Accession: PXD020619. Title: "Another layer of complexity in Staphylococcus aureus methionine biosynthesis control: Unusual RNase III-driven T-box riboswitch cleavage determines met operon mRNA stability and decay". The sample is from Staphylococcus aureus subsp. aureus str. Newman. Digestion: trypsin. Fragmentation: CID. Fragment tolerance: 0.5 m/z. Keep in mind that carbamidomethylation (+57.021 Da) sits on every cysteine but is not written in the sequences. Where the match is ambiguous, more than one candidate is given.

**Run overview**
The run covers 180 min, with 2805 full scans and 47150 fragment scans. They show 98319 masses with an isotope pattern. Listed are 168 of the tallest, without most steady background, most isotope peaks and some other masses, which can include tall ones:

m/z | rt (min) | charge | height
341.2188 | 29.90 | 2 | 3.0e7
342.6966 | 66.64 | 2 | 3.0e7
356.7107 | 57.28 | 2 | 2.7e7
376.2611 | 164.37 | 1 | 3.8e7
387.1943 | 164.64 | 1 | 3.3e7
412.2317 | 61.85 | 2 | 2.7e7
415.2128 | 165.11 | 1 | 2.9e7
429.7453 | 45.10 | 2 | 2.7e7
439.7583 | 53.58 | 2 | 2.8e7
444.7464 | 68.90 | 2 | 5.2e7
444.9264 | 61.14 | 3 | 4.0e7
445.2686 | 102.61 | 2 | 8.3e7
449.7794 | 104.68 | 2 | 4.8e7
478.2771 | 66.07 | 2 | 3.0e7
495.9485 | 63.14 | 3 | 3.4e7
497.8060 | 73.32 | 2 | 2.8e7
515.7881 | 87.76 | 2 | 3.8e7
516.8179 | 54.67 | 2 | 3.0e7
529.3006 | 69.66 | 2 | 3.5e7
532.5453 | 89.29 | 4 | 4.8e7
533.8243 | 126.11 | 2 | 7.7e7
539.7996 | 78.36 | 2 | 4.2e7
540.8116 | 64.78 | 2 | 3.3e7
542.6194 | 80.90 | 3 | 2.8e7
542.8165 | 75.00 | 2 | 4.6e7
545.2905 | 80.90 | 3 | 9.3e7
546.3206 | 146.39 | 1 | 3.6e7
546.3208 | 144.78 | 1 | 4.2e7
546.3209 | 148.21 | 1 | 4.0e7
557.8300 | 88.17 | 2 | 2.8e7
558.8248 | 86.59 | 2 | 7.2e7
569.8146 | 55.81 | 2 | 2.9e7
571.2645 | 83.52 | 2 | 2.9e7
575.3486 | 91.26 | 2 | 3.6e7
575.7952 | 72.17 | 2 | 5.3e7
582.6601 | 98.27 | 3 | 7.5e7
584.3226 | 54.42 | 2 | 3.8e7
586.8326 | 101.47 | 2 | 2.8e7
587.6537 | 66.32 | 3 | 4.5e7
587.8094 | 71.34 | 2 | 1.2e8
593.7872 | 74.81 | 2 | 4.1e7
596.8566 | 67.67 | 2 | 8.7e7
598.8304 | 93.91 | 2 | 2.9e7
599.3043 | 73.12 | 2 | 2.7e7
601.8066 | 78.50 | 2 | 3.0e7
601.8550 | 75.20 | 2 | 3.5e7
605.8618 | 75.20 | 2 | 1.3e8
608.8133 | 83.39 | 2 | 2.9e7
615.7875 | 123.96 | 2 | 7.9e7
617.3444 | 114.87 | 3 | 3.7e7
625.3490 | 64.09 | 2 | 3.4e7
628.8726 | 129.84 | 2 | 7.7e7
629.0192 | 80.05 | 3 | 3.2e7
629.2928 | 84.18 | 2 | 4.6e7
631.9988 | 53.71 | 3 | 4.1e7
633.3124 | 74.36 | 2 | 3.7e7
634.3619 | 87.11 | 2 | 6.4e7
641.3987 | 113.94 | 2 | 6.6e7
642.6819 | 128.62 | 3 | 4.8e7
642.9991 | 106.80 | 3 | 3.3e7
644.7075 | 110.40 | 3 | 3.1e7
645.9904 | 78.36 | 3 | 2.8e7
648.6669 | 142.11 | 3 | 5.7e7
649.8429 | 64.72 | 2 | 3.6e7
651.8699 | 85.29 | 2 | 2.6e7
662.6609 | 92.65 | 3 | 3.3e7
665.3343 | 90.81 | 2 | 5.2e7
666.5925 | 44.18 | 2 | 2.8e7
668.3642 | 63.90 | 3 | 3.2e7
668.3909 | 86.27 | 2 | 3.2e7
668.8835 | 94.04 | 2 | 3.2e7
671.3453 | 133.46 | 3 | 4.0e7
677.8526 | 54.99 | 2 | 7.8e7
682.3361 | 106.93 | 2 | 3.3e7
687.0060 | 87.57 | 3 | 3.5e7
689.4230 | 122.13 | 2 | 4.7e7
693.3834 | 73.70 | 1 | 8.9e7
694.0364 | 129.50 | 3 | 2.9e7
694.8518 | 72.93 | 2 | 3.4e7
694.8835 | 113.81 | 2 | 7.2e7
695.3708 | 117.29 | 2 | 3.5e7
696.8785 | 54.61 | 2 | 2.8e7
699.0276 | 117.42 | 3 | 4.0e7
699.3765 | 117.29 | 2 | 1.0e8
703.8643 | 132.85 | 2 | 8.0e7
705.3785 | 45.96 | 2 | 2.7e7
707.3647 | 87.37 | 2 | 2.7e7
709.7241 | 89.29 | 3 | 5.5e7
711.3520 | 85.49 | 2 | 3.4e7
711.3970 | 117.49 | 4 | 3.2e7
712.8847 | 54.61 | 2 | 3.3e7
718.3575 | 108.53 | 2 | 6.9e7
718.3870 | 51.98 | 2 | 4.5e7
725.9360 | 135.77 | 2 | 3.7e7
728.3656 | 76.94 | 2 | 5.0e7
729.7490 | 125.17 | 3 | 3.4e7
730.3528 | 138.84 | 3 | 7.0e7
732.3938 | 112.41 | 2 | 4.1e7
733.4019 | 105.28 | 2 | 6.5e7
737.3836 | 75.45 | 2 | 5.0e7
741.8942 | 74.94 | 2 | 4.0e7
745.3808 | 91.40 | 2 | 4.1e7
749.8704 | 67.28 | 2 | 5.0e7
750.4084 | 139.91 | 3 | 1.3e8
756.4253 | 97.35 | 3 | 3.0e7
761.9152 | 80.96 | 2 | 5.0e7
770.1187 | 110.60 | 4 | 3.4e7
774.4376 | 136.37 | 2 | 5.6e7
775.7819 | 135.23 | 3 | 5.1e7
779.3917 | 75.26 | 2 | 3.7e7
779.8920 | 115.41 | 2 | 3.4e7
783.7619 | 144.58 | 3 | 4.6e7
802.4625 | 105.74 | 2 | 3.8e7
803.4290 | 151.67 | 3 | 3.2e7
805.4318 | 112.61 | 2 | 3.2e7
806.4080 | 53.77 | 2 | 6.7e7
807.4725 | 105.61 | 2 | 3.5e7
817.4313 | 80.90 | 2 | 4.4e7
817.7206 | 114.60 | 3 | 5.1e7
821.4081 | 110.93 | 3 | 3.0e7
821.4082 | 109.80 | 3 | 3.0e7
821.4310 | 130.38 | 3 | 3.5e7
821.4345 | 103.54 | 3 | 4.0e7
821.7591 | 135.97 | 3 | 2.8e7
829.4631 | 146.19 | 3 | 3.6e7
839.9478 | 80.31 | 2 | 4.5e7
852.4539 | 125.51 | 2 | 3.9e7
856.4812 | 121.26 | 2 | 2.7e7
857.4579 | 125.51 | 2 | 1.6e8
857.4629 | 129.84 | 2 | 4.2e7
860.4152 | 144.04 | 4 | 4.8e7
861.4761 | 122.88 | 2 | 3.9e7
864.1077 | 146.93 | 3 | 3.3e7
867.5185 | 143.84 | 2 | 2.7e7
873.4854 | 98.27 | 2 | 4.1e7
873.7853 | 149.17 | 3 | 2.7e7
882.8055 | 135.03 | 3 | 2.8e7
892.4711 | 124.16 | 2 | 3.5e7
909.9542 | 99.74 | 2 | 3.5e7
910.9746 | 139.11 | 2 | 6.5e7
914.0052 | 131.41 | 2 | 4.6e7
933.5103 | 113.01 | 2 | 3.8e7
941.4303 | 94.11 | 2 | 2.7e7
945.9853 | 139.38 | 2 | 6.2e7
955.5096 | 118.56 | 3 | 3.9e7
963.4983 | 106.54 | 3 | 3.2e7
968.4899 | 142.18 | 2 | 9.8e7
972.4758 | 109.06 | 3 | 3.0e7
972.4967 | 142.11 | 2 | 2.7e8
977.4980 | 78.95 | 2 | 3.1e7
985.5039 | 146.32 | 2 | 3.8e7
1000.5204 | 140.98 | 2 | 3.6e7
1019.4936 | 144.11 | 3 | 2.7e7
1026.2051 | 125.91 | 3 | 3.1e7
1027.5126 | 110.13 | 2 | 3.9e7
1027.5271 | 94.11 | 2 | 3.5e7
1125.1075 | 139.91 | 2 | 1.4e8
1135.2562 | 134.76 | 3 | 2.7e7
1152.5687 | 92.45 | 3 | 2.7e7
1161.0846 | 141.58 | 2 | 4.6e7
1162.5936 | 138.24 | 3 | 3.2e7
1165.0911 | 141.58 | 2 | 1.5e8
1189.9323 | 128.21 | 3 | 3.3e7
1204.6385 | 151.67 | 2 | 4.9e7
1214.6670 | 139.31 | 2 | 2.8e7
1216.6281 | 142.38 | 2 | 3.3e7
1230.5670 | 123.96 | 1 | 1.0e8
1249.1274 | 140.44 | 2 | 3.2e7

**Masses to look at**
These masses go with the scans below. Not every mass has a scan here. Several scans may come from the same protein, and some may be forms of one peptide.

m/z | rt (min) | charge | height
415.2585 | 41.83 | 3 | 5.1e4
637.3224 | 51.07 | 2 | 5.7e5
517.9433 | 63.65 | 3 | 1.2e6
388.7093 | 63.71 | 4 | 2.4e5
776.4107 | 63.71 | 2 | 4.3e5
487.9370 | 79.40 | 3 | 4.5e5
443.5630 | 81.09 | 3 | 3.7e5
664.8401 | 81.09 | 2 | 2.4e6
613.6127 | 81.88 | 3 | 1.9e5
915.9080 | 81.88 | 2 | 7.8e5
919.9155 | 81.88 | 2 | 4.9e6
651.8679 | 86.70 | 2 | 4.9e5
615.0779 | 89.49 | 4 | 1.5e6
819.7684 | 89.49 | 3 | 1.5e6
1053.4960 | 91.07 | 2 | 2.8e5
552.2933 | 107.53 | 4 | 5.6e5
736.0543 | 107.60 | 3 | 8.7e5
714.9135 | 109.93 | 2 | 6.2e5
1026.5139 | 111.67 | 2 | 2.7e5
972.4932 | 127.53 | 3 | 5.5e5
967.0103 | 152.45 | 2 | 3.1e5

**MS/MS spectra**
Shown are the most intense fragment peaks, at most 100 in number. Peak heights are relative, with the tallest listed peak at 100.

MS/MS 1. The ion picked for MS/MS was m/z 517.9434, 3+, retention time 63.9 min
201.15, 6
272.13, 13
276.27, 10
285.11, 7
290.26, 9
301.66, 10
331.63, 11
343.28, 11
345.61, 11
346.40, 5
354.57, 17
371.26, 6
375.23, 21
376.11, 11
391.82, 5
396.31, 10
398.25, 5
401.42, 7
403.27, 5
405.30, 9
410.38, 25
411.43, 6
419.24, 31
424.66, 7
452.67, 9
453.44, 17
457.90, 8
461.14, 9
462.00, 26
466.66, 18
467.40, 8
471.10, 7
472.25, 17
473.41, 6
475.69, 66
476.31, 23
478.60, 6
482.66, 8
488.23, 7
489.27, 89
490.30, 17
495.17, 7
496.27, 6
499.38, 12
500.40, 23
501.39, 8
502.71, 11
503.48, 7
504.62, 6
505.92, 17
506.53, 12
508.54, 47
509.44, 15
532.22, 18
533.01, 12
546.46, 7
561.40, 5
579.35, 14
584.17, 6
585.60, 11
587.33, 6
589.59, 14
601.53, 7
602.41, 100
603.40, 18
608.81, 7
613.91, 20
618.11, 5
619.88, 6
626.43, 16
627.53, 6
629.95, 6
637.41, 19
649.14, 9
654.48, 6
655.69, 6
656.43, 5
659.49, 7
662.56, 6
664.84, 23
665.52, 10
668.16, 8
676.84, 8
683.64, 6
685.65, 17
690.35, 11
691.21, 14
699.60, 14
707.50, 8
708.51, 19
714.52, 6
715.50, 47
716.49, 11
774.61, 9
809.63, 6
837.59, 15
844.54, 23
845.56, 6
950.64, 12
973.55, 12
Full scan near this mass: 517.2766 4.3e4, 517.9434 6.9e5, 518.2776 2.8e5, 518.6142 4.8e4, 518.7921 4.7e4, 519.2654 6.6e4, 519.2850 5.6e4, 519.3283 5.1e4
Leading candidate: SK(+8)HFAEELLNGYK(+8) (99%)
Identified fragments: 375.23 y3, 489.27 y4, 602.41 y5, 715.50 y6, 844.54 y7, 973.55 y8, 664.84 y11^2+, 508.54 b4, 579.35 b5, 290.26 b5^2+, 708.51 b6, 419.24 b7^2+, 950.64 b8, 475.69 b8^2+, 589.59 b10^2+, 699.60 b12^2+, 472.25 y4-17, 343.28 b3-18, 561.40 b5-18, 410.38 b7-18^2+, 473.41 y4-17 isotope, 509.44 b4 isotope, 603.40 y5 isotope, 716.49 y6 isotope, 845.56 y7 isotope

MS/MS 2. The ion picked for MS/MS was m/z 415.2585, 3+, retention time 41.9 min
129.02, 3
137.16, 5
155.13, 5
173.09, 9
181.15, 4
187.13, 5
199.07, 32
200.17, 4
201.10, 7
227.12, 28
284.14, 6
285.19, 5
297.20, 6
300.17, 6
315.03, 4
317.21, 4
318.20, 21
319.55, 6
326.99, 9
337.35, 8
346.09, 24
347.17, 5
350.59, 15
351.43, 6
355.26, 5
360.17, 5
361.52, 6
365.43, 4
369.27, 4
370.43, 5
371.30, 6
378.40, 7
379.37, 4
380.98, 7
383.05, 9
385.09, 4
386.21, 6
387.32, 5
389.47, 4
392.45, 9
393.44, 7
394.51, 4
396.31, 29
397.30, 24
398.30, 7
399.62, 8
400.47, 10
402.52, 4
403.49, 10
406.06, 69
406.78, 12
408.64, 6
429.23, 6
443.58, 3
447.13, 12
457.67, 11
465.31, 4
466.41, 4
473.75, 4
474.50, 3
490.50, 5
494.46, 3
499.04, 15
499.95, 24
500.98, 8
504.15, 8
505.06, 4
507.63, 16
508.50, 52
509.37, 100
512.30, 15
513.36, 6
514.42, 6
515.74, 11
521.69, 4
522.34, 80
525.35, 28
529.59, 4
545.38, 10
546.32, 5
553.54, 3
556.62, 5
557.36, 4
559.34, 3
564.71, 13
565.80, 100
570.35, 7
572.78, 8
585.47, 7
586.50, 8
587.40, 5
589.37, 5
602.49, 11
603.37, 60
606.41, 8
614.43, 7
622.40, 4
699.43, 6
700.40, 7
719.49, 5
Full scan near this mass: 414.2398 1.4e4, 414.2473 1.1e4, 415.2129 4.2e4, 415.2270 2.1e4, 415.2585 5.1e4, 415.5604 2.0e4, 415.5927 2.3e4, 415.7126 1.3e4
Leading candidate: IIK(+8)ENIEVAAK(+8) (99%)
Identified fragments: 155.13 y1, 297.20 y3, 396.31 y4, 525.35 y5, 509.37 y9^2+, 565.80 y10^2+, 227.12 b2, 606.41 b5, 719.49 b6, 545.38 b10^2+, 199.07 a2

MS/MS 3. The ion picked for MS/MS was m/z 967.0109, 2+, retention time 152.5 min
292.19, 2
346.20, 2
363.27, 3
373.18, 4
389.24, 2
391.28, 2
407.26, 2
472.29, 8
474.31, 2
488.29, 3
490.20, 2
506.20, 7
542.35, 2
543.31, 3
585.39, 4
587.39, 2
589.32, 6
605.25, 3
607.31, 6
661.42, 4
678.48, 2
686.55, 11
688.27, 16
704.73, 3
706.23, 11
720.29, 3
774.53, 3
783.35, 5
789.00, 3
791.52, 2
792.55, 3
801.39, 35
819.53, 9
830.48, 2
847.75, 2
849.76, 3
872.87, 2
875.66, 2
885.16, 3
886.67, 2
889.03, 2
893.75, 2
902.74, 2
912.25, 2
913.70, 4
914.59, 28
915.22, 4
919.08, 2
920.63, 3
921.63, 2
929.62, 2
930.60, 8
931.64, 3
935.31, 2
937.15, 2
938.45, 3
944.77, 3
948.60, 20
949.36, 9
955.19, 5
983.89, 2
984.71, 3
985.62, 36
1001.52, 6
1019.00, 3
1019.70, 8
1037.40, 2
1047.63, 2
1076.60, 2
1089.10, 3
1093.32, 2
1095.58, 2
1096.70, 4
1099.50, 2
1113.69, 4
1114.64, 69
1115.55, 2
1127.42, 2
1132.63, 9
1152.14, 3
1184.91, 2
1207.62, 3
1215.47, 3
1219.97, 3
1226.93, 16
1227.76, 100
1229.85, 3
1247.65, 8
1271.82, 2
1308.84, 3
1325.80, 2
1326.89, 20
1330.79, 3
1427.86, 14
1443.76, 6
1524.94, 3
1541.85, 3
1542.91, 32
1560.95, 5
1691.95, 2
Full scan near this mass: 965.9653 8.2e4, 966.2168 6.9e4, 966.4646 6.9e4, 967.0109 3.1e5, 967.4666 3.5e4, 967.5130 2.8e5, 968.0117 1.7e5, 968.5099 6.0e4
Leading candidate: YGAVDTVIEAIDTIVMSK(+8) (99%)
Identified fragments: 472.29 y4, 585.39 y5, 686.55 y6, 914.59 y8, 985.62 y9, 1114.64 y10, 1227.76 y11, 1326.89 y12, 1427.86 y13, 1542.91 y14, 292.19 b3, 391.28 b4, 506.20 b5, 607.31 b6, 819.53 b8, 948.60 b9, 1019.70 b10, 1132.63 b11, 1247.65 b12, 1560.95 b15, 1691.95 b16, 1096.70 y10-18, 1308.84 y12-18, 1524.94 y14-18, 488.29 b5-18, 589.32 b6-18, 688.27 b7-18, 930.60 b9-18, 1001.52 b10-18, 1330.79 b13-18, 1443.76 b14-18, 363.27 a4, 678.48 a7, 791.52 a8, 706.23 b7 or y13-17^2+, 801.39 y7 or b8-18, 931.64 b9-18 isotope, 1115.55 y10 isotope

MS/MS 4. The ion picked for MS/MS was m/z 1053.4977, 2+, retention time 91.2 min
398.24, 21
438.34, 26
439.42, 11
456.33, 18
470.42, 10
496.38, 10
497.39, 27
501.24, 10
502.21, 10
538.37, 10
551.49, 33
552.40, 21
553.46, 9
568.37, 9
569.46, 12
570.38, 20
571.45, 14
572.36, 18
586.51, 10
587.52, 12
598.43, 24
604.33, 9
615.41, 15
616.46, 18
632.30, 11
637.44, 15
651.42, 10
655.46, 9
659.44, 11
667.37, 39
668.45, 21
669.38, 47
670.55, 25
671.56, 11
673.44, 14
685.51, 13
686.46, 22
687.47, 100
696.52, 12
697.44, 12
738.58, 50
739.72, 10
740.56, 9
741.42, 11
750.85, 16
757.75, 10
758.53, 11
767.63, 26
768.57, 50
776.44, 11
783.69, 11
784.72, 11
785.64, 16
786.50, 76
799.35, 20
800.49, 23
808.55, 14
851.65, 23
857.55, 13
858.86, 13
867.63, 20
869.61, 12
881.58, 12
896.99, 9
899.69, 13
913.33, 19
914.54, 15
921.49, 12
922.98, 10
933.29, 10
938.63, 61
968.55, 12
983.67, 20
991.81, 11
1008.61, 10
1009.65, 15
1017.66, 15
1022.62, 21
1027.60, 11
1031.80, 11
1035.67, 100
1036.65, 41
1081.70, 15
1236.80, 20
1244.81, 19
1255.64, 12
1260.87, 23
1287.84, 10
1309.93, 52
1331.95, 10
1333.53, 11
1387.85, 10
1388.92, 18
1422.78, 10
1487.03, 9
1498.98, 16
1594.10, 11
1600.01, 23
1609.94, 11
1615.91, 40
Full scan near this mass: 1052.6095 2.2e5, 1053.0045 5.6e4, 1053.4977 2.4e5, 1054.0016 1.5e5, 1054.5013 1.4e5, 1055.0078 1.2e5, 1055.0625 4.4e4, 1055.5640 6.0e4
Leading candidate: no peptide assigned

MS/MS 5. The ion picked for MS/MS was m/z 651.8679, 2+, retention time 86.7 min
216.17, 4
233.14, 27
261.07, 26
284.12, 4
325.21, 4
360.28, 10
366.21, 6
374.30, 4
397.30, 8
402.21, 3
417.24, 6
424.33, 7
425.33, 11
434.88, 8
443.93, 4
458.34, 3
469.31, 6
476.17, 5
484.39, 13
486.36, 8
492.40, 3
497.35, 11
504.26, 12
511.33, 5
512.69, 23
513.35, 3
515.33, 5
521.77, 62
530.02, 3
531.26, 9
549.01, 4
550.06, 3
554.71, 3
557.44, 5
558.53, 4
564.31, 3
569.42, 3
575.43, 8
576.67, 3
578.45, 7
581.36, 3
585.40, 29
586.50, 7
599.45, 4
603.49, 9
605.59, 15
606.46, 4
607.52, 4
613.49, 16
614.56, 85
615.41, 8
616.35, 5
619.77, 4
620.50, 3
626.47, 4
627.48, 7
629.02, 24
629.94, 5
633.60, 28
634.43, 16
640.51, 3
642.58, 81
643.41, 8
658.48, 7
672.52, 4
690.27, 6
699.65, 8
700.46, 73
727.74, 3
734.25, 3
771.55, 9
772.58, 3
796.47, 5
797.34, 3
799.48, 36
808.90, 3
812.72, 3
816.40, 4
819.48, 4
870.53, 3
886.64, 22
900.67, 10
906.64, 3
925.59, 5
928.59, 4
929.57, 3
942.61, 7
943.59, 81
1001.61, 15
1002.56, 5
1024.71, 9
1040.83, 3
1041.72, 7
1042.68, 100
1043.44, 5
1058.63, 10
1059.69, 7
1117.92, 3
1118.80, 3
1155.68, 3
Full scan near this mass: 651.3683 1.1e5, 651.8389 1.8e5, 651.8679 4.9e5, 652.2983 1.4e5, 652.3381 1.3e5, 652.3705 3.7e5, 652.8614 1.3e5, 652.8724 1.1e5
Leading candidate: FIVGSVSESIVR(+10) (99%)
Identified fragments: 397.30 y3, 484.39 y4, 613.49 y5, 700.46 y6, 799.48 y7, 886.64 y8, 943.59 y9, 1042.68 y10, 521.77 y10^2+, 1155.68 y11, 360.28 b3, 417.24 b4, 504.26 b5, 603.49 b6, 819.48 b8, 906.64 b9, 434.88 y8-18^2+, 925.59 y9-18, 1024.71 y10-18, 486.36 b5-18, 585.40 b6-18, 672.52 b7-18, 1001.61 b10-18, 233.14 a2, 575.43 a6, 642.58 parent-18^2+, 586.50 b6-18 isotope, 1002.56 b10-18 isotope

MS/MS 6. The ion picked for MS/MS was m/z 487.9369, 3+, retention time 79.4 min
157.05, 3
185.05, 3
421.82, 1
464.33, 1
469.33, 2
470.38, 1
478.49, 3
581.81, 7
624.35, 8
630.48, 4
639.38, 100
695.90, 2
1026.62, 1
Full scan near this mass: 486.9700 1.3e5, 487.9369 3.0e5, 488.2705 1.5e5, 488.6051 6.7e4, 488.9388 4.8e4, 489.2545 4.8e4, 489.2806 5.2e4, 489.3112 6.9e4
Leading candidate: AIDGQITNFHLPK(+8) (90%)
Identified fragments: 581.81 y10^2+, 639.38 y11^2+, 185.05 b2, 630.48 y11-18^2+, 157.05 a2

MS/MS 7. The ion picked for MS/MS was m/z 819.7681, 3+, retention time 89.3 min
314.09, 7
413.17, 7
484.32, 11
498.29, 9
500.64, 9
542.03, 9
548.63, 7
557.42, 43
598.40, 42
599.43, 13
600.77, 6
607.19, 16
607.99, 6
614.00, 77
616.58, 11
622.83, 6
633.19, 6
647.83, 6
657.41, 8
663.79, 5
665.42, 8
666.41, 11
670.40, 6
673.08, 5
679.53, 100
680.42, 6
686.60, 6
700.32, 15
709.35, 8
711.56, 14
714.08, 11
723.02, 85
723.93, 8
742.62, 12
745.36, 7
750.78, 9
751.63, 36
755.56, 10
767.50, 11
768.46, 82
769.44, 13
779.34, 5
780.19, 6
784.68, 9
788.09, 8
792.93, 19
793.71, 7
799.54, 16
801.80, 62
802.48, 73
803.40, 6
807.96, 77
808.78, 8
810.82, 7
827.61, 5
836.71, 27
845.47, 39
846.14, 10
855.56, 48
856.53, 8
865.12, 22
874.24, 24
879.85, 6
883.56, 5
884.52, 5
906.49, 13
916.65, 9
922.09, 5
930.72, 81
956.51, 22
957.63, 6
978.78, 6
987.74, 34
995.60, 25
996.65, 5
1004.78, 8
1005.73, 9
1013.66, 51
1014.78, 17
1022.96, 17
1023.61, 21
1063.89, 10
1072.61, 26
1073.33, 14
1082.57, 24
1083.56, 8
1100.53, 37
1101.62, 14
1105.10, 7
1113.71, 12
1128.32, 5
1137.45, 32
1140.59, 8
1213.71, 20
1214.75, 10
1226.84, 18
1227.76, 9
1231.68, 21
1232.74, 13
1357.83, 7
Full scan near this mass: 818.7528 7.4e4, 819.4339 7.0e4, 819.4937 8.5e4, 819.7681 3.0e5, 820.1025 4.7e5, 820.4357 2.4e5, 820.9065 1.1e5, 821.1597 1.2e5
Leading candidate: K(+8)LAHEINADLIMSGTSGLNAVER(+10) (99%)
Identified fragments: 314.09 y2, 413.17 y3, 484.32 y4, 598.40 y5, 711.56 y6, 768.46 y7, 855.56 y8, 956.51 y9, 1013.66 y10, 1100.53 y11, 1231.68 y12, 616.58 y12^2+, 673.08 y13^2+, 1113.71 b10, 557.42 b10^2+, 1226.84 b11, 614.00 b11^2+, 1357.83 b12, 679.53 b12^2+, 723.02 b13^2+, 751.63 b14^2+, 801.80 b15^2+, 845.47 b16^2+, 874.24 b17^2+, 930.72 b18^2+, 987.74 b19^2+, 1022.96 b20^2+, 1072.61 b21^2+, 1137.45 b22^2+, 995.60 y10-18, 1082.57 y11-18, 670.40 b12-18^2+, 714.08 b13-18^2+, 742.62 b14-18^2+, 792.93 b15-18^2+, 836.71 b16-18^2+, 865.12 b17-18^2+, 1128.32 b22-18^2+, 599.43 y5 isotope, 769.44 y7 isotope, 856.53 y8 isotope, 957.63 y9 isotope, 996.65 y10-18 isotope, 1014.78 y10 isotope, 1101.62 y11 isotope, 1227.76 b11 isotope, 1232.74 y12 isotope

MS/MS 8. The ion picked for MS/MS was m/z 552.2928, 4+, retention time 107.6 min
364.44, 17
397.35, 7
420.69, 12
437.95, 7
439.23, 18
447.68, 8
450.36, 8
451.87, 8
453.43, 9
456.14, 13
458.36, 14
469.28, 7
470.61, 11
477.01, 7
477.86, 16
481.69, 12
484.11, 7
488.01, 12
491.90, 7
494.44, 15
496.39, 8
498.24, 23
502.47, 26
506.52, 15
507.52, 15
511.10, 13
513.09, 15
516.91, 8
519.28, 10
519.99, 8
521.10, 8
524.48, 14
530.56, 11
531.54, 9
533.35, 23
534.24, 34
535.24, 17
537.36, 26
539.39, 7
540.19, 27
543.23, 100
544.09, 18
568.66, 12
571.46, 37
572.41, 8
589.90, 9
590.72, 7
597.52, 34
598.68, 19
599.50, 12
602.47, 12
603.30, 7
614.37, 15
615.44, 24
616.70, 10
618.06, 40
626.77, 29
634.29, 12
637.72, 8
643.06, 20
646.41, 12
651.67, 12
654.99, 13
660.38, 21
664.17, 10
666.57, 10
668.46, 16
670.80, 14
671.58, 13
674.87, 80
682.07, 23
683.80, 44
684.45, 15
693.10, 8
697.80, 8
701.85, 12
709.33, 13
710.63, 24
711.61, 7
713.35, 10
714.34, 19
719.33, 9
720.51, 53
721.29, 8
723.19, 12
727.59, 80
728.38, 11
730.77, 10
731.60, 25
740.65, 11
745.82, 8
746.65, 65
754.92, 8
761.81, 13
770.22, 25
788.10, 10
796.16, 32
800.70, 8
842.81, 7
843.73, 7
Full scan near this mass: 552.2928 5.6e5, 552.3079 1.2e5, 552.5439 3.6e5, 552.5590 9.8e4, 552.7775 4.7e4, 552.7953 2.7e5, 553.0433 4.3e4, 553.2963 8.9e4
Leading candidate: HFAEELLNGYK(+8)EVATNAGVK(+8) (99%)
Identified fragments: 496.39 y5, 597.52 y6, 668.46 y7, 516.91 y10^2+, 683.80 y13^2+, 740.65 y14^2+, 614.37 b5, 727.59 b6, 720.51 b12^2+, 618.06 y17^3+ or y12-18^2+

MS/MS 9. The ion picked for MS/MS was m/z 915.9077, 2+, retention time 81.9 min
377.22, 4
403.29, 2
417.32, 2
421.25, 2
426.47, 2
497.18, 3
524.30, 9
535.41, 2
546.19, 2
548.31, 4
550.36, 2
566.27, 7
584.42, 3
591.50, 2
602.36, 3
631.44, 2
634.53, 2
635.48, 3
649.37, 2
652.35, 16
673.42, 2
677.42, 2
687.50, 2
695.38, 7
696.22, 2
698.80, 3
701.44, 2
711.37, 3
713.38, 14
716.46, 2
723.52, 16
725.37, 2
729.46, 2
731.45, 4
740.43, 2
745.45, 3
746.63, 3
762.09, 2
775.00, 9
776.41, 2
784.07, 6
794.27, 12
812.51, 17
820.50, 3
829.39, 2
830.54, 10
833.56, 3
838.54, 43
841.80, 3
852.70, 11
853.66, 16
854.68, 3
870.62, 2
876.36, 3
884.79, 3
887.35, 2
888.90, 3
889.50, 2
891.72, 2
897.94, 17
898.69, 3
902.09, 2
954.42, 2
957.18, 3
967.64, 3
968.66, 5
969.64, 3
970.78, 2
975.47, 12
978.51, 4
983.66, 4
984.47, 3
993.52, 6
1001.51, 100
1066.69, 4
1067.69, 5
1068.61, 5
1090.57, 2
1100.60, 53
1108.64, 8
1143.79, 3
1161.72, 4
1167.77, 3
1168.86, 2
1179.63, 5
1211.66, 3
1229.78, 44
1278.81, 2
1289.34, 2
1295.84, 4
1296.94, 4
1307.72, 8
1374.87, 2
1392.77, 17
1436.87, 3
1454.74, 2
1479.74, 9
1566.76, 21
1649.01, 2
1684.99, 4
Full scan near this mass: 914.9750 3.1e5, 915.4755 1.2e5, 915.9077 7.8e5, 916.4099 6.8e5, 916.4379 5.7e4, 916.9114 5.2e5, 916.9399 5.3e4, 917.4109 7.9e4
Leading candidate: TYSSYEVYDAQFTEK (99%)
Identified fragments: 377.22 y3, 524.30 y4, 652.35 y5, 723.52 y6, 838.54 y7, 1001.51 y8, 1100.60 y9, 1229.78 y10, 1392.77 y11, 1479.74 y12, 1566.76 y13, 784.07 y13^2+, 602.36 b5, 731.45 b6, 830.54 b7, 993.52 b8, 1108.64 b9, 1179.63 b10, 1307.72 b11, 1454.74 b12, 1684.99 b14, 635.48 y5-17, 820.50 y7-18, 983.66 y8-18, 1211.66 y10-18, 775.00 y13-18^2+, 421.25 b4-18, 584.42 b5-18, 713.38 b6-18, 812.51 b7-18, 975.47 b8-18, 1090.57 b9-18, 1161.72 b10-18

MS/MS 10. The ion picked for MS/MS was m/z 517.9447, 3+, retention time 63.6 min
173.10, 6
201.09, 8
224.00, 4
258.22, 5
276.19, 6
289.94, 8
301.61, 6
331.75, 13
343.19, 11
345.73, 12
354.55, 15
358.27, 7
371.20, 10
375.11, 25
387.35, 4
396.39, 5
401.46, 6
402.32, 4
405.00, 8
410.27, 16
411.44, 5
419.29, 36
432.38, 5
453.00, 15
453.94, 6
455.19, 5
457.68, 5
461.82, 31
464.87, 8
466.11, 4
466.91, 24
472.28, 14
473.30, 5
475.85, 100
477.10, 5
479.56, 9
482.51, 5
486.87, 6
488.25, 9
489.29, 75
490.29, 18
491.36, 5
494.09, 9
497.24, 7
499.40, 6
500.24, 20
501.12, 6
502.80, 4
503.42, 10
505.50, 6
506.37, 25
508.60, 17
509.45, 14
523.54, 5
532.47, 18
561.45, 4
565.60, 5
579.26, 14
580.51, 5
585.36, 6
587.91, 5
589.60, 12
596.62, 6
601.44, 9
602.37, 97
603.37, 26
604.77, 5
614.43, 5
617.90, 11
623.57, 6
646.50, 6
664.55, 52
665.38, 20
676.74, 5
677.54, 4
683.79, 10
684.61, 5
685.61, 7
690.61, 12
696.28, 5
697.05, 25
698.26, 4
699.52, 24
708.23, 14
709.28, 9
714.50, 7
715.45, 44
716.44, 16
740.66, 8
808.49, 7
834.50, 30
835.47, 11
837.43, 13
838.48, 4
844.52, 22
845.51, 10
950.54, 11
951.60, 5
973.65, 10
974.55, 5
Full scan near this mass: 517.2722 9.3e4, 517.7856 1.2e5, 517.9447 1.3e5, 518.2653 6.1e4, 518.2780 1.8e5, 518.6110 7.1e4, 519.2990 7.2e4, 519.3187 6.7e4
The same precursor as scan 1 and at about the same time. Recurring here: scan 1's b12^2+, y3, y4, y5, y6, y7, y8 and y11^2+.
Leading candidate: SK(+8)HFAEELLNGYK(+8) (99%)
Identified fragments: 375.11 y3, 489.29 y4, 602.37 y5, 715.45 y6, 844.52 y7, 973.65 y8, 664.55 y11^2+, 579.26 b5, 837.43 b7, 419.29 b7^2+, 950.54 b8, 475.85 b8^2+, 532.47 b9^2+, 589.60 b10^2+, 617.90 b11^2+, 699.52 b12^2+, 472.28 y4-17, 585.36 y5-17, 343.19 b3-18, 345.73 b6-18^2+, 410.27 b7-18^2+, 690.61 b12-18^2+, 466.91 b8-18^2+ or b12^3+, 473.30 y4-17 isotope, 603.37 y5 isotope, 716.44 y6 isotope, 838.48 b7 isotope, 845.51 y7 isotope, 951.60 b8 isotope, 974.55 y8 isotope

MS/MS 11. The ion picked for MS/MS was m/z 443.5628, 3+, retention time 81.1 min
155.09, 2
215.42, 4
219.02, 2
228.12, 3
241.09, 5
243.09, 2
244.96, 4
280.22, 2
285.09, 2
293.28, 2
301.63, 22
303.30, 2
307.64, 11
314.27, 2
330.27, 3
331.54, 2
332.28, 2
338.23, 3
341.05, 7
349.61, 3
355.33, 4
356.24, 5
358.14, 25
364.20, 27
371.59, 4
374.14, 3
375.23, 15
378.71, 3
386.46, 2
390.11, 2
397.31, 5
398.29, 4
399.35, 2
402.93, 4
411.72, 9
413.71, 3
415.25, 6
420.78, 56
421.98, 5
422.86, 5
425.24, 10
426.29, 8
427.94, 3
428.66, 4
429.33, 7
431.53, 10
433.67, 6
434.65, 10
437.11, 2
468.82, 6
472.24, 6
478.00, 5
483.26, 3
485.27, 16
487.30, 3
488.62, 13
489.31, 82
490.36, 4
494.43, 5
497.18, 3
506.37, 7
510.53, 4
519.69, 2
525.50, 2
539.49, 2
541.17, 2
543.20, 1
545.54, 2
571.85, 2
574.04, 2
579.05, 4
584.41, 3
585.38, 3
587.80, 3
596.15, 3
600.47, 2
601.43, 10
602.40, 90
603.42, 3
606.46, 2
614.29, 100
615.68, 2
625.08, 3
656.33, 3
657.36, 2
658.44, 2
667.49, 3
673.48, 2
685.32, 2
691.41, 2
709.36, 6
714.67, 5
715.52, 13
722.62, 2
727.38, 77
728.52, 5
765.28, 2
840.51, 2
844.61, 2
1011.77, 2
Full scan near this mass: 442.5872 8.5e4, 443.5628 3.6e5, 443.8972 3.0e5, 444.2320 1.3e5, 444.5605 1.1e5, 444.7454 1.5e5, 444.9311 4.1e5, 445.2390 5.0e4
Against scan 1, the neutral mass is about 223.14 Da lighter. Shared peaks include scan 1's y3, y4, y5, y6 and y7. Moved by the same mass, divided by the ion's charge: scan 1's b5 to 356.24 (b3 here), b6 to 485.27 (b4 here), b7^2+ to 307.64 (b5^2+ here), b8 to 727.38 (b6 here), b8^2+ to 364.20 (b6^2+ here).
Leading candidate: HFAEELLNGYK(+8) (99%)
Identified fragments: 375.23 y3, 489.31 y4, 602.40 y5, 301.63 y5^2+, 715.52 y6, 844.61 y7, 487.30 y8^2+, 356.24 b3, 485.27 b4, 614.29 b5, 307.64 b5^2+, 727.38 b6, 364.20 b6^2+, 840.51 b7, 420.78 b7^2+, 506.37 b9^2+, 472.24 y4-17, 338.23 b3-18, 709.36 b6-18, 411.72 b7-18^2+, 358.14 y6^2+ or y3-17, 490.36 y4 isotope, 603.42 y5 isotope, 728.52 b6 isotope

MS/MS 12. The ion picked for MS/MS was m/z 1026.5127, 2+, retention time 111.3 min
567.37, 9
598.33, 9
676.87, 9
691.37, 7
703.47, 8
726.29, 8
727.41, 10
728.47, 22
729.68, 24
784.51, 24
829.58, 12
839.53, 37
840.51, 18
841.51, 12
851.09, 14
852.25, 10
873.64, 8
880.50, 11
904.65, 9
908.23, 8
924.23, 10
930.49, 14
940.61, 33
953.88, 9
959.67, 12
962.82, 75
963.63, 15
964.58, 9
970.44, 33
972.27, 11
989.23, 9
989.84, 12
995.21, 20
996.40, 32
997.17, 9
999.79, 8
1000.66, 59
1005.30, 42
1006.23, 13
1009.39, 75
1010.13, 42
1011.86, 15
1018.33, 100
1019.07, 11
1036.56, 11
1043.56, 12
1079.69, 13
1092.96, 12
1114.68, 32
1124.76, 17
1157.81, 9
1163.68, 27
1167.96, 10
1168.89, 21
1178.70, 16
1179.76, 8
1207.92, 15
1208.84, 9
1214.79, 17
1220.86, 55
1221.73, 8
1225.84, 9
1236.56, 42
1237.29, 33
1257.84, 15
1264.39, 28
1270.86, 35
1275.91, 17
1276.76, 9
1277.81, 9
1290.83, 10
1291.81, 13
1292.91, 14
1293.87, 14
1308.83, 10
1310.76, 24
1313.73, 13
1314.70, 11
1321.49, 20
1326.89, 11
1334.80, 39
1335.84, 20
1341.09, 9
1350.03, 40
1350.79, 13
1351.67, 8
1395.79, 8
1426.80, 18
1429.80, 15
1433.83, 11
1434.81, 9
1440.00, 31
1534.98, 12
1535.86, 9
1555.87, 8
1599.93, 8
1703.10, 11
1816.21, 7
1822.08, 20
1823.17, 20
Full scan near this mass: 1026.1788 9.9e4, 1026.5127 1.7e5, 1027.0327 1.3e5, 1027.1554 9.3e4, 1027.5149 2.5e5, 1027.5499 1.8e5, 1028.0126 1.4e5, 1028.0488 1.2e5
Leading candidate: no confident match

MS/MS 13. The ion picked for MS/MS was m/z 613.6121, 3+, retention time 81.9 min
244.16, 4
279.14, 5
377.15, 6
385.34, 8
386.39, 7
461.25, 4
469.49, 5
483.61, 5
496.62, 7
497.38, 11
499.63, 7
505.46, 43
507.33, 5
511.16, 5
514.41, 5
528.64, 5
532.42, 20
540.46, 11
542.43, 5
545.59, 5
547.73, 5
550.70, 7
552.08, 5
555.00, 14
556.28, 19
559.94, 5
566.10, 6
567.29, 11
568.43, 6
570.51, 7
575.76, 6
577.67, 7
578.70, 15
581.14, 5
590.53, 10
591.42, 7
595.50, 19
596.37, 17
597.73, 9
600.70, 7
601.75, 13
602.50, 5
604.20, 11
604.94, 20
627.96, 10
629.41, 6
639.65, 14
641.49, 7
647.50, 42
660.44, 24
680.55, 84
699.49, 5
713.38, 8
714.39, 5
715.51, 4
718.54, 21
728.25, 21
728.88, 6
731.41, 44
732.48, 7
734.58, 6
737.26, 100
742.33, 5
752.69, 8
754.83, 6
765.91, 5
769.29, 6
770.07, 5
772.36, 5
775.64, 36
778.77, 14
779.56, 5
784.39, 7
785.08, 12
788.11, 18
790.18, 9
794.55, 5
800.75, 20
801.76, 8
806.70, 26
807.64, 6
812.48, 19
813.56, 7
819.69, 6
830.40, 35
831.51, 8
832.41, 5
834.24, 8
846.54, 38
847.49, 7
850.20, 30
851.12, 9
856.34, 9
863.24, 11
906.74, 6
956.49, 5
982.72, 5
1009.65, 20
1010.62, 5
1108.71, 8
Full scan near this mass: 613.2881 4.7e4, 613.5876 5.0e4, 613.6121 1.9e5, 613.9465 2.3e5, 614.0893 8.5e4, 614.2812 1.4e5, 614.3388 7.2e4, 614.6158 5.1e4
Against scan 9, this peptide measures about 8.01 Da heavier. Recurring here: scan 9's b7. Shifted by that mass: that scan's y3 to 385.34, y4 to 532.42, y5 to 660.44, y7 to 846.54, y8 to 1009.65.
Leading candidate: TYSSYEVYDAQFTEK(+8) (99%)
Identified fragments: 385.34 y3, 532.42 y4, 660.44 y5, 846.54 y7, 1009.65 y8, 505.46 y8^2+, 1108.71 y9, 788.11 y13^2+, 830.40 b7, 497.38 b8^2+, 590.53 b10^2+, 728.25 b12^2+, 514.41 y4-18, 713.38 b6-18, 812.48 b7-18, 555.00 y9^2+ or b9^2+, 731.41 b6 or y6, 813.56 b7-18 isotope, 831.51 b7 isotope, 847.49 y7 isotope, 1010.62 y8 isotope

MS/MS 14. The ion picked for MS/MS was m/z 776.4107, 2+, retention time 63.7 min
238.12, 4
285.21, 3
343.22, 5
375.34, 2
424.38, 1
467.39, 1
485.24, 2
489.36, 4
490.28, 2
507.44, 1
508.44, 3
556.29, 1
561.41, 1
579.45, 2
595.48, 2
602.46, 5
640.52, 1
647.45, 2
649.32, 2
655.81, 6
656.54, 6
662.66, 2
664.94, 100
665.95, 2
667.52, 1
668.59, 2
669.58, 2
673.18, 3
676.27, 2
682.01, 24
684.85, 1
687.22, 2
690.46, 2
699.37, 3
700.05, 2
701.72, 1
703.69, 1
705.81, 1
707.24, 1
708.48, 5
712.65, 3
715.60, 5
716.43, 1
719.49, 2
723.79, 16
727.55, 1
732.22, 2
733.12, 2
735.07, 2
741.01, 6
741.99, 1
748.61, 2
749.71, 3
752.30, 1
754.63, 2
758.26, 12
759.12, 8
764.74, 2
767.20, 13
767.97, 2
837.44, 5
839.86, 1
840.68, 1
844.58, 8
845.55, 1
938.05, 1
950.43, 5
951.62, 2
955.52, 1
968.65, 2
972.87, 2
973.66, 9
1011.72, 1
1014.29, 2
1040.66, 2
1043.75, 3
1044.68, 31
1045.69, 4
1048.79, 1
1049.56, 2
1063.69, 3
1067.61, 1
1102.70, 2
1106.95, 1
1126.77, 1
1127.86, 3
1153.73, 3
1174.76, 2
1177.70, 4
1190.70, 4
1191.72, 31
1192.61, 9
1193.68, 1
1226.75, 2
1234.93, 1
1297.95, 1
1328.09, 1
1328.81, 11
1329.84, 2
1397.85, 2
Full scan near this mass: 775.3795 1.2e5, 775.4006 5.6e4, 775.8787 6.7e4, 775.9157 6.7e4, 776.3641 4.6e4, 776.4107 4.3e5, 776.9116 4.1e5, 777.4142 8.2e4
The same neutral mass as scan 1, at another charge and at about the same time. The peaks in common include that scan's b5, b6, y4, y5, y6, y7, y8 and y11^2+.
Leading candidate: SK(+8)HFAEELLNGYK(+8) (99%)
Identified fragments: 489.36 y4, 602.46 y5, 715.60 y6, 844.58 y7, 973.66 y8, 1044.68 y9, 1191.72 y10, 1328.81 y11, 664.94 y11^2+, 508.44 b4, 579.45 b5, 708.48 b6, 837.44 b7, 1063.69 b9, 1177.70 b10, 343.22 b3-18, 690.46 b6-18, 767.20 parent-18^2+, 716.43 y6 isotope, 845.55 y7 isotope, 1192.61 y10 isotope, 1329.84 y11 isotope

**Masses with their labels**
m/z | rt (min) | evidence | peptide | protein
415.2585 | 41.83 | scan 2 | IIK(+8)ENIEVAAK(+8) | tarI2
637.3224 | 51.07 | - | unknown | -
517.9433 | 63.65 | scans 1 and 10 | SK(+8)HFAEELLNGYK(+8) | SAV1710
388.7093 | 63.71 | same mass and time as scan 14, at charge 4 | SK(+8)HFAEELLNGYK(+8) | SAV1710
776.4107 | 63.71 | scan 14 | SK(+8)HFAEELLNGYK(+8) | SAV1710
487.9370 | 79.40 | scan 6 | AIDGQITNFHLPK(+8) | queA
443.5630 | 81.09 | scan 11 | HFAEELLNGYK(+8) | SAV1710
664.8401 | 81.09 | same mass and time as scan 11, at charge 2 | HFAEELLNGYK(+8) | SAV1710
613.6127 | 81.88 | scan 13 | TYSSYEVYDAQFTEK(+8) | SAV1710
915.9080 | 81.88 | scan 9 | TYSSYEVYDAQFTEK | SAV1710
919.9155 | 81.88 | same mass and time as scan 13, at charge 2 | TYSSYEVYDAQFTEK(+8) | SAV1710
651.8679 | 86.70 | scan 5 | FIVGSVSESIVR(+10) | SAV1710
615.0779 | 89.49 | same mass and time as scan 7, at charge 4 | K(+8)LAHEINADLIMSGTSGLNAVER(+10) | SAV1710
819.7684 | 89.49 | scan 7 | K(+8)LAHEINADLIMSGTSGLNAVER(+10) | SAV1710
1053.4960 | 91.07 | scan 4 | unknown | -
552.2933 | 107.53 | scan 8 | HFAEELLNGYK(+8)EVATNAGVK(+8) | SAV1710
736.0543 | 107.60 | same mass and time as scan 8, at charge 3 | HFAEELLNGYK(+8)EVATNAGVK(+8) | SAV1710
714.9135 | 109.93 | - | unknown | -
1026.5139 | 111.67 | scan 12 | unknown | -
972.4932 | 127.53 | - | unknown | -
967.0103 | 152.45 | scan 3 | YGAVDTVIEAIDTIVMSK(+8) | tarI2

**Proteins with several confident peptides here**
- Scans 1, 5, 7, 8, 9, 10, 11, 13 and 14: 6 peptides of Putative universal stress protein SAV1710 (SAV1710, Q99TF3). These scans cover residues 45-81 and 99-133 of its 166 residues.
- Scans 2 and 3: 2 peptides of Ribitol-5-phosphate cytidylyltransferase 2 (tarI2, P65176). These scans cover residues 121-149 of its 238 residues.